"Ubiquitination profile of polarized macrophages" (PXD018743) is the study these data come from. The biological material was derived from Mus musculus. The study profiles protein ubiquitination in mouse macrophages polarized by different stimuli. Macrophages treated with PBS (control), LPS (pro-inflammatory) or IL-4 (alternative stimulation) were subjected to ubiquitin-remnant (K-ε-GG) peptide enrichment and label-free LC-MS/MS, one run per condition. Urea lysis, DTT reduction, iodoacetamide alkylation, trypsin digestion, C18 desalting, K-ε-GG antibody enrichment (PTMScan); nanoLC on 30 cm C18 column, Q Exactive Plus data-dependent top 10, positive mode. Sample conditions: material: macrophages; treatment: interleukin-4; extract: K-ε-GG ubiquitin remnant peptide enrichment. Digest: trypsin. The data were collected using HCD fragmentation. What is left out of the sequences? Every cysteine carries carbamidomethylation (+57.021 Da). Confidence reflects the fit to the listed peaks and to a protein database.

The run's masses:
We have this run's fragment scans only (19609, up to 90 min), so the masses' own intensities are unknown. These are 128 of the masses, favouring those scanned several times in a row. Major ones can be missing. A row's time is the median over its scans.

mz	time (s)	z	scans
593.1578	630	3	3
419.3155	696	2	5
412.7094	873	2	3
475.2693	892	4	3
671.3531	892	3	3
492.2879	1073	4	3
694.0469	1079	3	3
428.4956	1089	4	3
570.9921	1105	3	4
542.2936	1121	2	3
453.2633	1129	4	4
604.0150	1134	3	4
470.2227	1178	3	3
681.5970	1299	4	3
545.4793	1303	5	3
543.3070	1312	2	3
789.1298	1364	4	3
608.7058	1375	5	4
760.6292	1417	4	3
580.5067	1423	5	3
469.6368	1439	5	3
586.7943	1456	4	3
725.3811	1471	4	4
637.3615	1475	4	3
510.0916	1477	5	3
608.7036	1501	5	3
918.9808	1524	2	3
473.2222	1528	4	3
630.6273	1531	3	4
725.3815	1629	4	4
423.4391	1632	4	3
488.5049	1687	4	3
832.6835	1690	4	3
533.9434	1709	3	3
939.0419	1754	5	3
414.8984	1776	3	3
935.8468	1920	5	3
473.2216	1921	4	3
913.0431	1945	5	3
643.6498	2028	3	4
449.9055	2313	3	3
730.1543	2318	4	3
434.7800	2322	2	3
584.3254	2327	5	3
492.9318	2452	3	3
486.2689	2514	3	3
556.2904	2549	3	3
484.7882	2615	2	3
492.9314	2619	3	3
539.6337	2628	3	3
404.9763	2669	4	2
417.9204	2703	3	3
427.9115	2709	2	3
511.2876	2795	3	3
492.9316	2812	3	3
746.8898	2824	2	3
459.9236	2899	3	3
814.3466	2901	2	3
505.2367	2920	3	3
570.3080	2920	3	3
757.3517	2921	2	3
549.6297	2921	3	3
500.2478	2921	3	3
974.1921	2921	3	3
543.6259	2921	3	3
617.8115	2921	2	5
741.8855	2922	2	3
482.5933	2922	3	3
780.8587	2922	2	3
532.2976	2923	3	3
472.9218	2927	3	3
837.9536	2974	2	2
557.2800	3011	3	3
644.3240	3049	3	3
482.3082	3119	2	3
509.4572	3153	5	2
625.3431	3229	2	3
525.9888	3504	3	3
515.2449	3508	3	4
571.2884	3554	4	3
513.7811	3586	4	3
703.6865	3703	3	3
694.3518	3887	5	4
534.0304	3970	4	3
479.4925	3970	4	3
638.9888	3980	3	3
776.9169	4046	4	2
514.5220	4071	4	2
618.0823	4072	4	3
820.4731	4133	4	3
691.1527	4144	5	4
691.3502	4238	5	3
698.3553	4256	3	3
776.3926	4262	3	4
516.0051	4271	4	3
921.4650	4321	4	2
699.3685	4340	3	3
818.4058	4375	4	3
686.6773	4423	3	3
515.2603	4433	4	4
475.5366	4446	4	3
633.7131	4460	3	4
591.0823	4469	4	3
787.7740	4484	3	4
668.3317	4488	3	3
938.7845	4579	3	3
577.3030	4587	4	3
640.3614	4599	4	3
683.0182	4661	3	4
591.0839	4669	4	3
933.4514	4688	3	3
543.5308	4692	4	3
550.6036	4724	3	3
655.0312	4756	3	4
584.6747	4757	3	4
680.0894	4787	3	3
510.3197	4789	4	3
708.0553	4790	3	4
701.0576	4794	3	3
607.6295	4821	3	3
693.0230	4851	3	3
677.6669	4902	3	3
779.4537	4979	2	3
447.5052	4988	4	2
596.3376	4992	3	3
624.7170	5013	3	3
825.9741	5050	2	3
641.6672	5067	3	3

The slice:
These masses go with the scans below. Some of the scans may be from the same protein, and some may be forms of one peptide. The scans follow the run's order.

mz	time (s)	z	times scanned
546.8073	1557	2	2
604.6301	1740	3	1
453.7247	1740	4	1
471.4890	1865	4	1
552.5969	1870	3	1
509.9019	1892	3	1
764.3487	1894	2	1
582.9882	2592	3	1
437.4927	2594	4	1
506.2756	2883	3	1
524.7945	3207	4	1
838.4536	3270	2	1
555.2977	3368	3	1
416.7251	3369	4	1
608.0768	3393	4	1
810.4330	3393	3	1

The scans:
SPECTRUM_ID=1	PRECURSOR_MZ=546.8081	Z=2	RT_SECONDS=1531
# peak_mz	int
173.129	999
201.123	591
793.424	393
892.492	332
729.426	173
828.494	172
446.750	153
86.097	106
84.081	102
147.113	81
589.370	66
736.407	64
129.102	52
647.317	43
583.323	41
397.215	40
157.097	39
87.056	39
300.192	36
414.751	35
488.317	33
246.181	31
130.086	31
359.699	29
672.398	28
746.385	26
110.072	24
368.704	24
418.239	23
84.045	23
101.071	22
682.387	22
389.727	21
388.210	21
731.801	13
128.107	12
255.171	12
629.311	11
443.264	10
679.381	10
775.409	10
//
Call: SIVGM(+15.99)TK(+114.04)VK
Confidence: firm, 99%
Annotation: immonium K-NH3 at 84.081; immonium L/I at 86.097; y1-H2O at 129.102; y1-NH3 at 130.086; y1 at 147.113; int. VG at 157.097; a2 at 173.129; b2 at 201.123; y2 at 246.181; b3 at 300.192; y5-H2O++ at 359.699; y5++ at 368.704; y6-H2O++ at 388.210; y6++ at 397.215; y7-CH4SO++ at 414.751; int. TK(+114.04)V at 443.264; y7++ at 446.750; y3 at 488.317; y4 at 589.370; y6-CH4SO at 729.426; y5 at 736.407; y6-H2O at 775.409; y6 at 793.424; y7-CH4SO at 828.494; y7 at 892.492

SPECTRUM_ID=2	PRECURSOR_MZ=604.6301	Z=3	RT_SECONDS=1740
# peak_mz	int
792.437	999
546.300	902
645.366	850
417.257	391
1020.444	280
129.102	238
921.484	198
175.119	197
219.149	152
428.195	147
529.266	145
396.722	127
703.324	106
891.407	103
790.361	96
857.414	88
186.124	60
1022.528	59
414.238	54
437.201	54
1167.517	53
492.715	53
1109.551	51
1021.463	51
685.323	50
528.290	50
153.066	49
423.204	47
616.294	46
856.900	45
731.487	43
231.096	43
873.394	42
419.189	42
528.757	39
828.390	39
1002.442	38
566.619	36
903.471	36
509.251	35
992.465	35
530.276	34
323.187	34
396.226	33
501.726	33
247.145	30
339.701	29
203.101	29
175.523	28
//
Call: VGKEDSSSTEFVEK(+114.04)R
Confidence: firm, 99%
Annotation: a2 at 129.102; y1 at 175.119; int. GK at 186.124; int. TE-CO at 203.101; int. FV-CO at 219.149; int. TE at 231.096; int. FV at 247.145; y4++ at 323.187; b4-H2O at 396.226; y5++ at 396.722; b4 at 414.238; y2 at 417.257; b9-H2O++ at 437.201; b10-H2O++ at 501.726; y3-H2O at 528.290; b5 at 529.266; y3 at 546.300; b6 at 616.294; y4 at 645.366; b7-H2O at 685.323; b7 at 703.324; b8 at 790.361; y5 at 792.437; y13++ at 828.390; y14++ at 856.900; b9-H2O at 873.394; b9 at 891.407; y6-H2O at 903.471; y6 at 921.484; b10-H2O at 1002.442; b10 at 1020.444; y7 at 1022.528; y8 at 1109.551; b11 at 1167.517

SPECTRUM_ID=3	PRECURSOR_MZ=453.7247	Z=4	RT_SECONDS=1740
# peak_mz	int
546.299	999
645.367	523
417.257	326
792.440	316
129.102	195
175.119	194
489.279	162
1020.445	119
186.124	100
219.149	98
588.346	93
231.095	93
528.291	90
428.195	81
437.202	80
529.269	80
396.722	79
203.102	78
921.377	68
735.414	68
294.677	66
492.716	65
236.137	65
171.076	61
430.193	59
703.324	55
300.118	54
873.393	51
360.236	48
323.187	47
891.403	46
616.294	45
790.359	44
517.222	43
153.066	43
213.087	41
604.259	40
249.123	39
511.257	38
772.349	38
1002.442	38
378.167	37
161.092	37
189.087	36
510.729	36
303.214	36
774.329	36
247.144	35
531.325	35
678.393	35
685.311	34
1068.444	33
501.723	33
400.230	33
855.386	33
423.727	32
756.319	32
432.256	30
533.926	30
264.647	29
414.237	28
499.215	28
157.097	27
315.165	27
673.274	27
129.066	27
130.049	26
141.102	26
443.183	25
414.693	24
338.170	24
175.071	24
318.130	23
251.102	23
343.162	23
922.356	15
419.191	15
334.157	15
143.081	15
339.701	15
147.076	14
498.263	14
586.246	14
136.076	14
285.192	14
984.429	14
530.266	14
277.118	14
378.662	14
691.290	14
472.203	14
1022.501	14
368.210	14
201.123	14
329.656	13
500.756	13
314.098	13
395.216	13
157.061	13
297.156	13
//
Same neutral mass as scan 2, at another charge and at about the same time. Recurring here: scan 2's b10, y1, y2, y3, y4, y4++, y5 and y5++.
Call: VGKEDSSSTEFVEK(+114.04)R
Confidence: firm, 99%
Annotation: a2 at 129.102; int. SS-CO at 147.076; int. SS-H2O at 157.061; b2 at 157.097; int. ST-CO at 161.092; int. ST-H2O at 171.076; int. SS at 175.071; y1 at 175.119; int. GK at 186.124; int. ST at 189.087; int. TE-CO at 203.102; int. TE-H2O at 213.087; int. FV-CO at 219.149; int. TE at 231.095; int. FV at 247.144; int. EF-CO at 249.123; y3-H2O++ at 264.647; int. EF at 277.118; b3 at 285.192; int. GKE-H2O at 297.156; int. STE-H2O at 300.118; int. GKE at 315.165; int. STE at 318.130; y4++ at 323.187; b7-H2O++ at 343.162; int. TEF at 378.167; y5++ at 396.722; y2-NH3 at 400.230; b4 at 414.237; y2 at 417.257; int. GKED at 430.193; b9-H2O++ at 437.202; b10-H2O++ at 501.723; b10++ at 510.729; b5-H2O at 511.257; y3-H2O at 528.291; y3 at 546.299; b6 at 616.294; y4 at 645.367; b7-H2O at 685.311; b7 at 703.324; b8-H2O at 772.349; b8 at 790.359; y5 at 792.440; b9-H2O at 873.393; b9 at 891.403; b10-H2O at 1002.442; b10 at 1020.445

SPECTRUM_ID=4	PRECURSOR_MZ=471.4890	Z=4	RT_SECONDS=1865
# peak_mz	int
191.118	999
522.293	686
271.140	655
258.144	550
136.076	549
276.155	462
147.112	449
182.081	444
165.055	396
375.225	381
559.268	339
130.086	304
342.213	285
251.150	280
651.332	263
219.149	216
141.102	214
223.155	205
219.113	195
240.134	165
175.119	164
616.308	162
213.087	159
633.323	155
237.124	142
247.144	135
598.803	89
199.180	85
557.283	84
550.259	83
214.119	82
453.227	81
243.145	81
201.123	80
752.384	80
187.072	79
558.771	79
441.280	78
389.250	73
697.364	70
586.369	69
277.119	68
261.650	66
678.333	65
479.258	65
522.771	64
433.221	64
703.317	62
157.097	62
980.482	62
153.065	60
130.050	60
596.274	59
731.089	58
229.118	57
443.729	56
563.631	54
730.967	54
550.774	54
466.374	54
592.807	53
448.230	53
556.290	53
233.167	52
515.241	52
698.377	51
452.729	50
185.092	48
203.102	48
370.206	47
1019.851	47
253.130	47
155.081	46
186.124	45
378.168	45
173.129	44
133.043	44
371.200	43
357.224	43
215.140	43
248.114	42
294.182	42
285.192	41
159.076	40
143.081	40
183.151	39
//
Call: VK(+114.04)VGKEDSSSTEFVEK
Confidence: firm, 98%
Annotation: y1-NH3 at 130.086; y1 at 147.112; y2-H2O at 258.144; y4++ at 261.650; y2 at 276.155; int. VGK at 285.192; b2 at 342.213; y3 at 375.225; int. TEF at 378.168; b3 at 441.280; b8++ at 479.258; y4 at 522.293; b9++ at 522.771; b10-H2O++ at 557.283; y5-H2O at 633.323; y5 at 651.332; y6 at 752.384

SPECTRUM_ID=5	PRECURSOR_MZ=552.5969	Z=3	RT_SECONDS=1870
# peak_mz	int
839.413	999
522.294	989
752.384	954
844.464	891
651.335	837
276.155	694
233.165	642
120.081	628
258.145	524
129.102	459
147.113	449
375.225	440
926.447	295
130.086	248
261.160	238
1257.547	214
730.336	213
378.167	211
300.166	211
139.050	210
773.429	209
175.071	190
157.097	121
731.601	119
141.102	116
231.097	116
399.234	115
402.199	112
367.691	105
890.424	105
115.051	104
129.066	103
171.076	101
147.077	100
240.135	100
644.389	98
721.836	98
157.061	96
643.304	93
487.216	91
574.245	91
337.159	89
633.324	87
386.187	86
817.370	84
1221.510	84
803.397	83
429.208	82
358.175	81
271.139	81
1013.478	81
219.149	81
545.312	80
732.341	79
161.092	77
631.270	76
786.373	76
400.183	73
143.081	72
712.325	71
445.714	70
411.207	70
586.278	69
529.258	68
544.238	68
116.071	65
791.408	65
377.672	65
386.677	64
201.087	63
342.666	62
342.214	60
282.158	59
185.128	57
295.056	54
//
Compared with scan 4, this peptide measures about 227.16 Da lighter. Recurring here: that scan's y1, y2, y3, y4, y5 and y6.
Call: VGK(+114.04)EDSSSTEFVEK
Confidence: firm, 99%
Annotation: immonium F at 120.081; a2 at 129.102; y1-NH3 at 130.086; int. SS-CO at 147.077; y1 at 147.113; int. SS-H2O at 157.061; b2 at 157.097; int. SS at 175.071; int. TE at 231.097; y2-H2O at 258.145; y2 at 276.155; int. GK(+114.04) at 300.166; y6-H2O++ at 367.691; y3 at 375.225; int. TEF at 378.167; b3 at 399.234; b7-H2O++ at 400.183; y7-H2O++ at 411.207; int. GK(+114.04)E at 429.208; int. K(+114.04)ED at 487.216; y4 at 522.294; int. GK(+114.04)ED at 544.238; int. K(+114.04)EDS at 574.245; y5-H2O at 633.324; b5 at 643.304; y5 at 651.335; b6-H2O at 712.325; b6 at 730.336; y6 at 752.384; b7 at 817.370; y7 at 839.413; y8 at 926.447; y9 at 1013.478; y11 at 1257.547

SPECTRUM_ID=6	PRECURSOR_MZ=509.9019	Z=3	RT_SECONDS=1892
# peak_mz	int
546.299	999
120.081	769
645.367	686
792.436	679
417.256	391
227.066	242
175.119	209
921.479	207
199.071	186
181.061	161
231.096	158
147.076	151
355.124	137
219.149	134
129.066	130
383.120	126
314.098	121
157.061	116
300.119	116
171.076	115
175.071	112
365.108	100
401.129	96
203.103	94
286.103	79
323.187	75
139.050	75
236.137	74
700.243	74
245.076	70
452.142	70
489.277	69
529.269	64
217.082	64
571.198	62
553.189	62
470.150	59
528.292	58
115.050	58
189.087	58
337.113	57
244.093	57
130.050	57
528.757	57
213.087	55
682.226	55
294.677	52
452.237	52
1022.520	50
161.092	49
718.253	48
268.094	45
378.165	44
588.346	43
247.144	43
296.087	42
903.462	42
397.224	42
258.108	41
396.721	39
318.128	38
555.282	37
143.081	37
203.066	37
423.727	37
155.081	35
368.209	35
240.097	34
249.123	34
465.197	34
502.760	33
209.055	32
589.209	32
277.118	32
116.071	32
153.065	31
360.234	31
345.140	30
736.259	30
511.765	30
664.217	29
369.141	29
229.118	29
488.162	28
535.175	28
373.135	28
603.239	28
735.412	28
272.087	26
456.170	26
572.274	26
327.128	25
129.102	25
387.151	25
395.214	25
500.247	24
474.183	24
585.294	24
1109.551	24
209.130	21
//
Relative to scan 2, the neutral mass is about 284.18 Da lighter. The peaks in common include scan 2's y3, y4, y4++, y5, y5++, y6, y7 and y8. Shifted by that mass: that scan's b5 to 245.076 (b2 here), b10 to 736.259 (b7 here).
Call: EDSSSTEFVEK(+114.04)R
Confidence: firm, 99%
Annotation: immonium F at 120.081; int. SS-CO at 147.076; int. SS-H2O at 157.061; int. ST-CO at 161.092; int. ST-H2O at 171.076; int. SS at 175.071; y1 at 175.119; int. ST at 189.087; int. DS at 203.066; int. TE-CO at 203.103; y2++ at 209.130; int. TE-H2O at 213.087; a2 at 217.082; int. FV-CO at 219.149; b2-H2O at 227.066; int. VE at 229.118; int. TE at 231.096; b2 at 245.076; int. FV at 247.144; int. EF-CO at 249.123; int. EF at 277.118; int. STE-H2O at 300.119; b3-H2O at 314.098; int. STE at 318.128; y4++ at 323.187; int. TEF at 378.165; y5++ at 396.721; b4-H2O at 401.129; y2 at 417.256; y6-H2O++ at 452.237; int. STEF at 465.197; b5-H2O at 488.162; y7-H2O++ at 502.760; y7++ at 511.765; y3-H2O at 528.292; y3-NH3 at 529.269; y3 at 546.299; y8++ at 555.282; b6-H2O at 589.209; y4 at 645.367; b7-H2O at 718.253; b7 at 736.259; y5 at 792.436; y6-H2O at 903.462; y6 at 921.479; y7 at 1022.520; y8 at 1109.551

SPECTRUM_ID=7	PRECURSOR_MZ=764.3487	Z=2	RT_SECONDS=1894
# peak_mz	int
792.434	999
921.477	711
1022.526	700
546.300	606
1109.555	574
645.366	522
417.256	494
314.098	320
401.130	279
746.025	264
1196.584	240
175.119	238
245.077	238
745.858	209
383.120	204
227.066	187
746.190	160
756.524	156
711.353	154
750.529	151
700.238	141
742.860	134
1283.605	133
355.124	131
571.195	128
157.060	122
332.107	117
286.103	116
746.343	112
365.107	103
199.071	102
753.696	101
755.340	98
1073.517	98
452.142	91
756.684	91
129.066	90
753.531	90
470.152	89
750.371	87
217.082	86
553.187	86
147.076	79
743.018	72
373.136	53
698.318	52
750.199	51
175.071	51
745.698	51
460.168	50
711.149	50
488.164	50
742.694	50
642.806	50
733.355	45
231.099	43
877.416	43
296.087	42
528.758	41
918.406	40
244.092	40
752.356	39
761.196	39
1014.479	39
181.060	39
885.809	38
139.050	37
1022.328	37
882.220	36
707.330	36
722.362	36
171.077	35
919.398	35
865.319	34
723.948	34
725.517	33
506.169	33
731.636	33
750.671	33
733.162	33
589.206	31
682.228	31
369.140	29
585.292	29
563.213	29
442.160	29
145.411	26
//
Same neutral mass as scan 6, in a different charge state and at about the same time. The peaks in common include that scan's y1, y2, y3, y4, y5, y6, y7 and y8.
Call: EDSSSTEFVEK(+114.04)R
Confidence: firm, 99%
Annotation: int. SS-CO at 147.076; int. SS-H2O at 157.060; int. SS at 175.071; y1 at 175.119; a2 at 217.082; b2-H2O at 227.066; int. TE at 231.099; b2 at 245.077; b3-H2O at 314.098; b3 at 332.107; b4-H2O at 401.130; y2 at 417.256; b5-H2O at 488.164; b5 at 506.169; y3 at 546.300; b6-H2O at 589.206; y4 at 645.366; parent-H2O++ at 755.340; y5 at 792.434; b8-H2O at 865.319; y6 at 921.477; y7 at 1022.526; y8 at 1109.555; y9 at 1196.584; y10 at 1283.605

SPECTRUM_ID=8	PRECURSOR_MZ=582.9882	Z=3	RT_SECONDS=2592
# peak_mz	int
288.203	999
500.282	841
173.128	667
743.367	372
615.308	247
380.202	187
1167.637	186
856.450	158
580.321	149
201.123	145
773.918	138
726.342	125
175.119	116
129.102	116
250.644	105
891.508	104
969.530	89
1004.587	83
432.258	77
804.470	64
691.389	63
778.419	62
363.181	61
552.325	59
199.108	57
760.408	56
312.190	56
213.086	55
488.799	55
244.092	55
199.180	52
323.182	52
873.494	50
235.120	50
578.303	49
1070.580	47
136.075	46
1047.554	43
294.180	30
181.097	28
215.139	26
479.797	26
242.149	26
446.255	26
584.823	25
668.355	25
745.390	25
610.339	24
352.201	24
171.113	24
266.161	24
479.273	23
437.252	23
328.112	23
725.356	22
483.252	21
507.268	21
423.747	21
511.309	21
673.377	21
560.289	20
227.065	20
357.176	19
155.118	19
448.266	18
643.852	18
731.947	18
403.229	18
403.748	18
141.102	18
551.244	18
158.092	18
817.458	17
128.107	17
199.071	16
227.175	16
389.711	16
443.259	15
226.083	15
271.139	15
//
Call: TVK(+114.04)HPTLLQDPDLR
Confidence: firm, 99%
Annotation: y1-NH3 at 158.092; int. PT-CO at 171.113; a2 at 173.128; y1 at 175.119; int. PT-H2O at 181.097; int. PT at 199.108; int. LL-CO at 199.180; b2 at 201.123; int. DP at 213.086; int. TL at 215.139; int. LL at 227.175; int. HP at 235.120; int. LQ at 242.149; int. QD at 244.092; y4++ at 250.644; y2 at 288.203; int. PTL-H2O at 294.180; int. PTL at 312.190; int. DPD at 328.112; int. LQD at 357.176; y6-H2O++ at 363.181; int. K(+114.04)H at 380.202; b6++ at 389.711; y3 at 403.229; b7-H2O++ at 437.252; b3 at 443.259; b7++ at 446.255; int. VK(+114.04)H at 479.273; y4-NH3 at 483.252; y4 at 500.282; a4 at 552.325; int. K(+114.04)HPT at 578.303; b4 at 580.321; y5 at 615.308; int. PTLLQD at 668.355; y6-H2O at 725.356; y6-NH3 at 726.342; y6 at 743.367; b6-H2O at 760.408; y12++ at 773.918; b6 at 778.419; y7 at 856.450; b7-H2O at 873.494; b7 at 891.508; y8 at 969.530; b8 at 1004.587; y9 at 1070.580; y10 at 1167.637

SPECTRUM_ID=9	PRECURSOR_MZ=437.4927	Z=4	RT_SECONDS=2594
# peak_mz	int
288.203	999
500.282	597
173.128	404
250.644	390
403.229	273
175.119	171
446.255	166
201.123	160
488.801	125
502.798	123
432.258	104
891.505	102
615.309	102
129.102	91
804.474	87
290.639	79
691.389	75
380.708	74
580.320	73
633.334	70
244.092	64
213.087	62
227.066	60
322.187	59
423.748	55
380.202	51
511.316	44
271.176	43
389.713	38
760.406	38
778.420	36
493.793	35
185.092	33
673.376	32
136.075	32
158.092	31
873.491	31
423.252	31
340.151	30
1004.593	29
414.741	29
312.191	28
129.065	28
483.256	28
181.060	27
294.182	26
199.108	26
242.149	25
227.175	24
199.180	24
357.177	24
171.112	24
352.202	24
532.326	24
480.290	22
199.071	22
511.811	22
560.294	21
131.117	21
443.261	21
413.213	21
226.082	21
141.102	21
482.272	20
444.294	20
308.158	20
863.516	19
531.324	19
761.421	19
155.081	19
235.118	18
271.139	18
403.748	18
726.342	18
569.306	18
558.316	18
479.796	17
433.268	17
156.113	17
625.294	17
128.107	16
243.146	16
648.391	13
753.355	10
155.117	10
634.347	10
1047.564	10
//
The same neutral mass as scan 8, at another charge and at about the same time. The peaks in common include that scan's b7++, b8, y1, y2, y3, y4, y4++ and y5.
Call: TVK(+114.04)HPTLLQDPDLR
Confidence: firm, 99%
Annotation: y1-NH3 at 158.092; int. PT-CO at 171.112; a2 at 173.128; y1 at 175.119; int. DP-CO at 185.092; int. PT at 199.108; int. LL-CO at 199.180; b2 at 201.123; int. DP at 213.087; int. LL at 227.175; int. HP at 235.118; int. LQ at 242.149; int. QD at 244.092; y4++ at 250.644; y2-NH3 at 271.176; y2 at 288.203; int. PTL-H2O at 294.182; y5++ at 308.158; int. PTL at 312.191; int. LQD at 357.177; int. K(+114.04)H at 380.202; b6-H2O++ at 380.708; b6++ at 389.713; y3 at 403.229; b3 at 443.261; b7++ at 446.255; y4-H2O at 482.272; y4-NH3 at 483.256; b8-H2O++ at 493.793; y4 at 500.282; b8++ at 502.798; b9-NH3++ at 558.316; b4 at 580.320; y5 at 615.309; y6-NH3 at 726.342; b6-H2O at 760.406; b6 at 778.420; b7-H2O at 873.491; b7 at 891.505; b8 at 1004.593

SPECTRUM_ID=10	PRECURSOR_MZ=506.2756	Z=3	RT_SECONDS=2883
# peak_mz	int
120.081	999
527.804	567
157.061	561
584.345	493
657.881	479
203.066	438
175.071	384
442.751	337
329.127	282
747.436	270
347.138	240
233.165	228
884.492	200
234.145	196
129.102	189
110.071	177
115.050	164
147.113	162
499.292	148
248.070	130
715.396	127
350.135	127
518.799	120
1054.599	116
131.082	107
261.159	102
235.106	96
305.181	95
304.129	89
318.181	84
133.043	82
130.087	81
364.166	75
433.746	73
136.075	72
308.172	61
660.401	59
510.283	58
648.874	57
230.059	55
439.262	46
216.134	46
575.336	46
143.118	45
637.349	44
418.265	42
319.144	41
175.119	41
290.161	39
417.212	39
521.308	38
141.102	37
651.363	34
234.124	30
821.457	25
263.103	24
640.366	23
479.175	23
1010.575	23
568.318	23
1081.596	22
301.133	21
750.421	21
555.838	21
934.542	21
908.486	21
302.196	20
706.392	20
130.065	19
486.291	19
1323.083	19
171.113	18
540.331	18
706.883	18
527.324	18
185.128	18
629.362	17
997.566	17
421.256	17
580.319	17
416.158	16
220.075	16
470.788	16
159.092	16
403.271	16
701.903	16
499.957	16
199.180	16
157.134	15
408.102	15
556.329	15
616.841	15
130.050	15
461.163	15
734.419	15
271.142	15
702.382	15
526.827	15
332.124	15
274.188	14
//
Call: SDFLGLHSK(+114.04)LASK
Confidence: firm, 99%
Annotation: immonium H at 110.071; immonium F at 120.081; y1-H2O at 129.102; y1-NH3 at 130.087; int. LG-CO at 143.118; y1 at 147.113; int. LA-CO at 157.134; int. LG at 171.113; a2 at 175.071; int. LA at 185.128; b2 at 203.066; y2-H2O at 216.134; int. FL-CO at 233.165; y2 at 234.145; int. DF-CO at 235.106; int. FL at 261.159; int. DF at 263.103; y3 at 305.181; int. GLH at 308.172; int. FLG at 318.181; b3-H2O at 332.124; b3 at 350.135; y4 at 418.265; int. LGLH at 421.256; y7-H2O++ at 433.746; y7++ at 442.751; y8++ at 499.292; y9-H2O++ at 518.799; y9++ at 527.804; y10-H2O++ at 575.336; int. LHSK(+114.04) at 580.319; y10++ at 584.345; y11-H2O++ at 648.874; y11++ at 657.881; y5 at 660.401; y12-H2O++ at 706.392; y12-NH3++ at 706.883; y12++ at 715.396; y6 at 747.436; y7 at 884.492; y8 at 997.566; y9 at 1054.599

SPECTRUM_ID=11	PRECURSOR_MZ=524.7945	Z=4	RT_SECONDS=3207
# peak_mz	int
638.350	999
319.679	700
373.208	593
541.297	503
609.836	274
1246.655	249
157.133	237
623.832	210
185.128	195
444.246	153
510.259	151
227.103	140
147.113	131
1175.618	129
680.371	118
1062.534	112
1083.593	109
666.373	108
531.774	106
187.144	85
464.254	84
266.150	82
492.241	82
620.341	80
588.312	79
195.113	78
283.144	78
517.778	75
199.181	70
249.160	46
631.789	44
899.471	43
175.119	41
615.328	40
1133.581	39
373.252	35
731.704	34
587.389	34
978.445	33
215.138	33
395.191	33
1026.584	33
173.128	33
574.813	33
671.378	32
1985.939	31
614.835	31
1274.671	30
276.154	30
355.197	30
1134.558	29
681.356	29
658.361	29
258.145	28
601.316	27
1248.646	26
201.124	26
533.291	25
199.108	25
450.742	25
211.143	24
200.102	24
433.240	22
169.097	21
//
Call: LASK(+114.04)YLHVGYIVPPAPEK
Confidence: firm, 99%
Annotation: y1 at 147.113; a2 at 157.133; int. PA at 169.097; b2 at 185.128; int. PP at 195.113; int. PE-CO at 199.108; int. PE at 227.103; y2-H2O at 258.145; int. PPA at 266.150; y2 at 276.154; y6++ at 319.679; y3-H2O at 355.197; y3 at 373.208; int. PAPE at 395.191; y4 at 444.246; b7++ at 464.254; int. PPAPE at 492.241; b9-H2O++ at 533.291; y5 at 541.297; y6-H2O at 620.341; b10++ at 623.832; y6 at 638.350; b11++ at 680.371; b9 at 1083.593; b10 at 1246.655

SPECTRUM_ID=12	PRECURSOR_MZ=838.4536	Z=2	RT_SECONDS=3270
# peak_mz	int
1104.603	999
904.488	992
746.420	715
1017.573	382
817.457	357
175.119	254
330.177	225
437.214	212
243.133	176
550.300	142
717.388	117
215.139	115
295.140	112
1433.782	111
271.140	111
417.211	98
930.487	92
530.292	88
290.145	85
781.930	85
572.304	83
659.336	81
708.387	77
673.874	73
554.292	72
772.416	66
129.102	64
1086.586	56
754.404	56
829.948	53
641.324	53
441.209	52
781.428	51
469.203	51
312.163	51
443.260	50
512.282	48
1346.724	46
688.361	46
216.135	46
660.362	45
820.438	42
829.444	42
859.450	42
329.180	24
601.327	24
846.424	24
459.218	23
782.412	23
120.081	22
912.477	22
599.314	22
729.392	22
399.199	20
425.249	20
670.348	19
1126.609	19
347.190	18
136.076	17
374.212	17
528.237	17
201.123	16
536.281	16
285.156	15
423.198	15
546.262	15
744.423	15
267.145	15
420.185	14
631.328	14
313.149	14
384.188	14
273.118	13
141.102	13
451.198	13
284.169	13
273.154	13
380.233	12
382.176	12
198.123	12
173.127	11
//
Call: IESK(+114.04)SISAPVIFDR
Confidence: firm, 99%
Annotation: immonium F at 120.081; int. SI-CO at 173.127; y1 at 175.119; int. SI at 201.123; a2 at 215.139; b2 at 243.133; y2-NH3 at 273.118; y2 at 290.145; int. SK(+114.04)-H2O at 312.163; int. SK(+114.04) at 330.177; int. SK(+114.04)S-H2O at 399.199; int. SK(+114.04)S at 417.211; y3-NH3 at 420.185; int. K(+114.04)SI-H2O at 425.249; y3 at 437.214; int. ESK(+114.04)-H2O at 441.209; int. K(+114.04)SI at 443.260; int. ESK(+114.04) at 459.218; int. SK(+114.04)SI at 530.292; y4 at 550.300; b4-H2O at 554.292; b4 at 572.304; b5-H2O at 641.324; b5 at 659.336; y11++ at 673.874; y12-H2O++ at 708.387; y12++ at 717.388; y6-NH3 at 729.392; a6 at 744.423; y6 at 746.420; b6-H2O at 754.404; b6 at 772.416; y7 at 817.457; parent-H2O++ at 829.444; parent-H2O++ iso1 at 829.948; b7 at 859.450; y8 at 904.488; b8-H2O at 912.477; b8 at 930.487; y9 at 1017.573; y10-H2O at 1086.586; y10 at 1104.603; b10 at 1126.609; y12 at 1433.782

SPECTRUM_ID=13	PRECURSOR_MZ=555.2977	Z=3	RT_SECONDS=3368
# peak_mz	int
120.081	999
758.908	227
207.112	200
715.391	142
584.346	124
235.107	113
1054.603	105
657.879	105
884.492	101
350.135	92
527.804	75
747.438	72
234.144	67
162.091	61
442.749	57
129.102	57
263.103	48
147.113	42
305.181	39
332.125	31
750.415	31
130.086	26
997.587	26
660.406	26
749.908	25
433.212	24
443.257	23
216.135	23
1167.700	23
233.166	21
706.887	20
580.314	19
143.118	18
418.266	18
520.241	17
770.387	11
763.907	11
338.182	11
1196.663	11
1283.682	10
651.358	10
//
Against scan 10, the neutral mass is about 147.07 Da heavier. Recurring here: that scan's y7, y7++, y8, y9, y9++, y10++, y11++ and y12++. Shifted by that mass: scan 10's b2 to 350.135 (b3 here).
Call: FSDFLGLHSK(+114.04)LASK
Confidence: firm, 99%
Annotation: immonium F at 120.081; y1-H2O at 129.102; y1-NH3 at 130.086; y1 at 147.113; a2 at 207.112; y2-H2O at 216.135; y2 at 234.144; b2 at 235.107; int. DF at 263.103; y3 at 305.181; b3-H2O at 332.125; int. LHS at 338.182; b3 at 350.135; y4 at 418.266; y7++ at 442.749; y9++ at 527.804; y10++ at 584.346; y11++ at 657.879; y5 at 660.406; y12-NH3++ at 706.887; y12++ at 715.391; y6 at 747.438; y13-H2O++ at 749.908; y13-H2O++ iso1 at 750.415; y13++ at 758.908; y7 at 884.492; y8 at 997.587; y9 at 1054.603; y10 at 1167.700

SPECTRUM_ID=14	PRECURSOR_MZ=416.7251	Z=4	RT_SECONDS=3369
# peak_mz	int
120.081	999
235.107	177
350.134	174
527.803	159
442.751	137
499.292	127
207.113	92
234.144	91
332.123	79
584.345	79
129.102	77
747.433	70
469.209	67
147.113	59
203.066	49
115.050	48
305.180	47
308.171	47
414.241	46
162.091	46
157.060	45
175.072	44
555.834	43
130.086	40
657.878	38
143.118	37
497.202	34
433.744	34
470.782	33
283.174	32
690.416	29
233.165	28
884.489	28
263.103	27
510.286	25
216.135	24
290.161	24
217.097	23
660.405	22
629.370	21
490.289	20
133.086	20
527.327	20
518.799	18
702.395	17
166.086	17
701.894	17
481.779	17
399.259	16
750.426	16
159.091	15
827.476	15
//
Same neutral mass as scan 13, in a different charge state and at about the same time. Recurring here: that scan's y3, y5, y6, y7, y7++, y9++, y10++ and y11++.
Call: FSDFLGLHSK(+114.04)LASK
Confidence: firm, 99%
Annotation: immonium F at 120.081; y1-H2O at 129.102; y1-NH3 at 130.086; y1 at 147.113; int. SD-CO at 175.072; int. SD at 203.066; a2 at 207.113; y2-H2O at 216.135; b2-H2O at 217.097; y2 at 234.144; b2 at 235.107; int. DF at 263.103; y3 at 305.180; int. GLH at 308.171; b3-H2O at 332.123; b3 at 350.134; y7-H2O++ at 433.744; y7++ at 442.751; a4 at 469.209; y8-H2O++ at 490.289; b4 at 497.202; y8++ at 499.292; y9-H2O++ at 518.799; y9++ at 527.803; y10++ at 584.345; y11++ at 657.878; y5 at 660.405; y6 at 747.433; y7 at 884.489

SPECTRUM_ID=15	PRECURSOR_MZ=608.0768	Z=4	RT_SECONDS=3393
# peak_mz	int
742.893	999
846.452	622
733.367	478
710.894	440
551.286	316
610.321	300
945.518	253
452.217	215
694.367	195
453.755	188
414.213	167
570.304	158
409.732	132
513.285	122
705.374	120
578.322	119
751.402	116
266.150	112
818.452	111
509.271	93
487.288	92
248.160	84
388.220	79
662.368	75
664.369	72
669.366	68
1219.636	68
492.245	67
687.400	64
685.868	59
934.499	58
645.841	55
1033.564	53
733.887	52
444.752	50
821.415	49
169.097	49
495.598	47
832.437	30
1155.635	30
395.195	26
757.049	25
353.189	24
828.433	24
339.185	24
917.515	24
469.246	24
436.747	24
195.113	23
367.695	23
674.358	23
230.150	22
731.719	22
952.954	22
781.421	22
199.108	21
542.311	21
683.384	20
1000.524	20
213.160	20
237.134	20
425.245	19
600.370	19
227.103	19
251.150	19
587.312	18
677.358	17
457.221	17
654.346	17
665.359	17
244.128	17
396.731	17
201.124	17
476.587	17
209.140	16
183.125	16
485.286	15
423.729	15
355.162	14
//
Call: YLHVGYIVPPAPEK(+114.04)SIVGM(+15.99)TK
Confidence: firm, 99%
Annotation: int. PA at 169.097; int. PP at 195.113; int. PE-CO at 199.108; int. SI at 201.124; int. HV-CO at 209.140; int. IV at 213.160; int. PE at 227.103; y2-H2O at 230.150; int. HV at 237.134; y2 at 248.160; int. LH at 251.150; int. PPA at 266.150; y7-NH3++ at 367.695; y4-CH4SO at 388.220; y3 at 395.195; b3 at 414.213; b7++ at 423.729; y4 at 452.217; int. HVGY at 457.221; a4 at 485.286; y5-CH4SO at 487.288; int. PPAPE at 492.245; y13+++ at 495.598; b4 at 513.285; a5 at 542.311; y5 at 551.286; b5 at 570.304; y10-CH4SO++ at 578.322; y6-CH4SO at 600.370; y10++ at 610.321; y11++ at 645.841; y12-CH4SO++ at 662.368; y6 at 664.369; y7-CH4SO at 687.400; y12++ at 694.367; a6 at 705.374; y13-CH4SO++ at 710.894; b6 at 733.367; y13-H2O++ at 733.887; y13++ at 742.893; y7 at 751.402; a7 at 818.452; b7 at 846.452; b8 at 945.518; y10-CH4SO at 1155.635; y10 at 1219.636

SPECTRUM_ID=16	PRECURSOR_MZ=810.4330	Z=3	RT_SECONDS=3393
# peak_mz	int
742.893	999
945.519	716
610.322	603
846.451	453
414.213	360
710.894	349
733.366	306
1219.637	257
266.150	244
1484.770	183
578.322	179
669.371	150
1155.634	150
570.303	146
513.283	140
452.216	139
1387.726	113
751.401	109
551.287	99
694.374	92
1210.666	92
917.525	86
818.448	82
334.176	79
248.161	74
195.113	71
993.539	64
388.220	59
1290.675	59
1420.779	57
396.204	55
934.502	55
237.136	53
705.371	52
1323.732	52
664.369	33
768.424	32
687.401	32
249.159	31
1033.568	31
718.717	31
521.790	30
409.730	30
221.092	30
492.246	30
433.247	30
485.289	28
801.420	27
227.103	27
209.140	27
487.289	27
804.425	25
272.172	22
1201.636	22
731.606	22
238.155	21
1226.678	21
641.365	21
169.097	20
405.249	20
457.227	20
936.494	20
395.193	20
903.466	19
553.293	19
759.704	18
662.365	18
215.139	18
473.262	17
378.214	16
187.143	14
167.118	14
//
The same neutral mass as scan 15, in a different charge state and at about the same time. Recurring here: scan 15's y3, y4, y5, y6, y7, y10, y10++ and y13++.
Call: YLHVGYIVPPAPEK(+114.04)SIVGM(+15.99)TK
Confidence: firm, 99%
Annotation: int. PP-CO at 167.118; int. PA at 169.097; int. PP at 195.113; int. HV-CO at 209.140; int. GY at 221.092; int. PE at 227.103; int. HV at 237.136; y2 at 248.161; a2 at 249.159; int. PPA at 266.150; int. GYI at 334.176; y4-CH4SO at 388.220; y3 at 395.193; b3-H2O at 396.204; b3 at 414.213; int. VGYI at 433.247; y4 at 452.216; b8++ at 473.262; a4 at 485.289; y5-CH4SO at 487.289; int. PPAPE at 492.246; b4 at 513.283; b9++ at 521.790; y5 at 551.287; b5 at 570.303; y10-CH4SO++ at 578.322; y10++ at 610.322; y6 at 664.369; y7-CH4SO at 687.401; a6 at 705.371; y13-CH4SO++ at 710.894; b6 at 733.366; y13++ at 742.893; y7 at 751.401; int. PEK(+114.04)SIV at 768.424; parent-H2O+++ at 804.425; b7 at 846.451; a8 at 917.525; b8 at 945.519; y8 at 993.539; y10-CH4SO at 1155.634; b11 at 1210.666; y10 at 1219.637; y11-CH4SO at 1226.678; y11 at 1290.675; y12-CH4SO at 1323.732; y12 at 1387.726; y13-CH4SO at 1420.779; y13 at 1484.770

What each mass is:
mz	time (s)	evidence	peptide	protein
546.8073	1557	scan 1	SIVGM(+15.99)TK(+114.04)VK	Snx2
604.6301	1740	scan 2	VGKEDSSSTEFVEK(+114.04)R	Snx2
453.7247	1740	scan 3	VGKEDSSSTEFVEK(+114.04)R	Snx2
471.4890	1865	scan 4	VK(+114.04)VGKEDSSSTEFVEK	Snx2
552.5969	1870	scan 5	VGK(+114.04)EDSSSTEFVEK	Snx2
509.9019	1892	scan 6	EDSSSTEFVEK(+114.04)R	Snx2
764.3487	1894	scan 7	EDSSSTEFVEK(+114.04)R	Snx2
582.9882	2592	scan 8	TVK(+114.04)HPTLLQDPDLR	Snx2
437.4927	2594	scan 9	TVK(+114.04)HPTLLQDPDLR	Snx2
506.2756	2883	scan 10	SDFLGLHSK(+114.04)LASK	Snx2
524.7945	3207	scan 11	LASK(+114.04)YLHVGYIVPPAPEK	Snx2
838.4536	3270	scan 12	IESK(+114.04)SISAPVIFDR	Snx2
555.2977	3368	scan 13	FSDFLGLHSK(+114.04)LASK	Snx2
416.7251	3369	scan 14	FSDFLGLHSK(+114.04)LASK	Snx2
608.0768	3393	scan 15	YLHVGYIVPPAPEK(+114.04)SIVGM(+15.99)TK	Snx2
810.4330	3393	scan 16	YLHVGYIVPPAPEK(+114.04)SIVGM(+15.99)TK	Snx2

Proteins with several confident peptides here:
- Scans 1, 2, 3, 4, 5, 6, 7, 8, 9, 10, 11, 12, 13, 14, 15 and 16: 11 peptides of Sorting nexin-2 (Snx2, Q9CWK8). These scans cover residues 113-126, 184-235 and 246-259 of its 519 residues.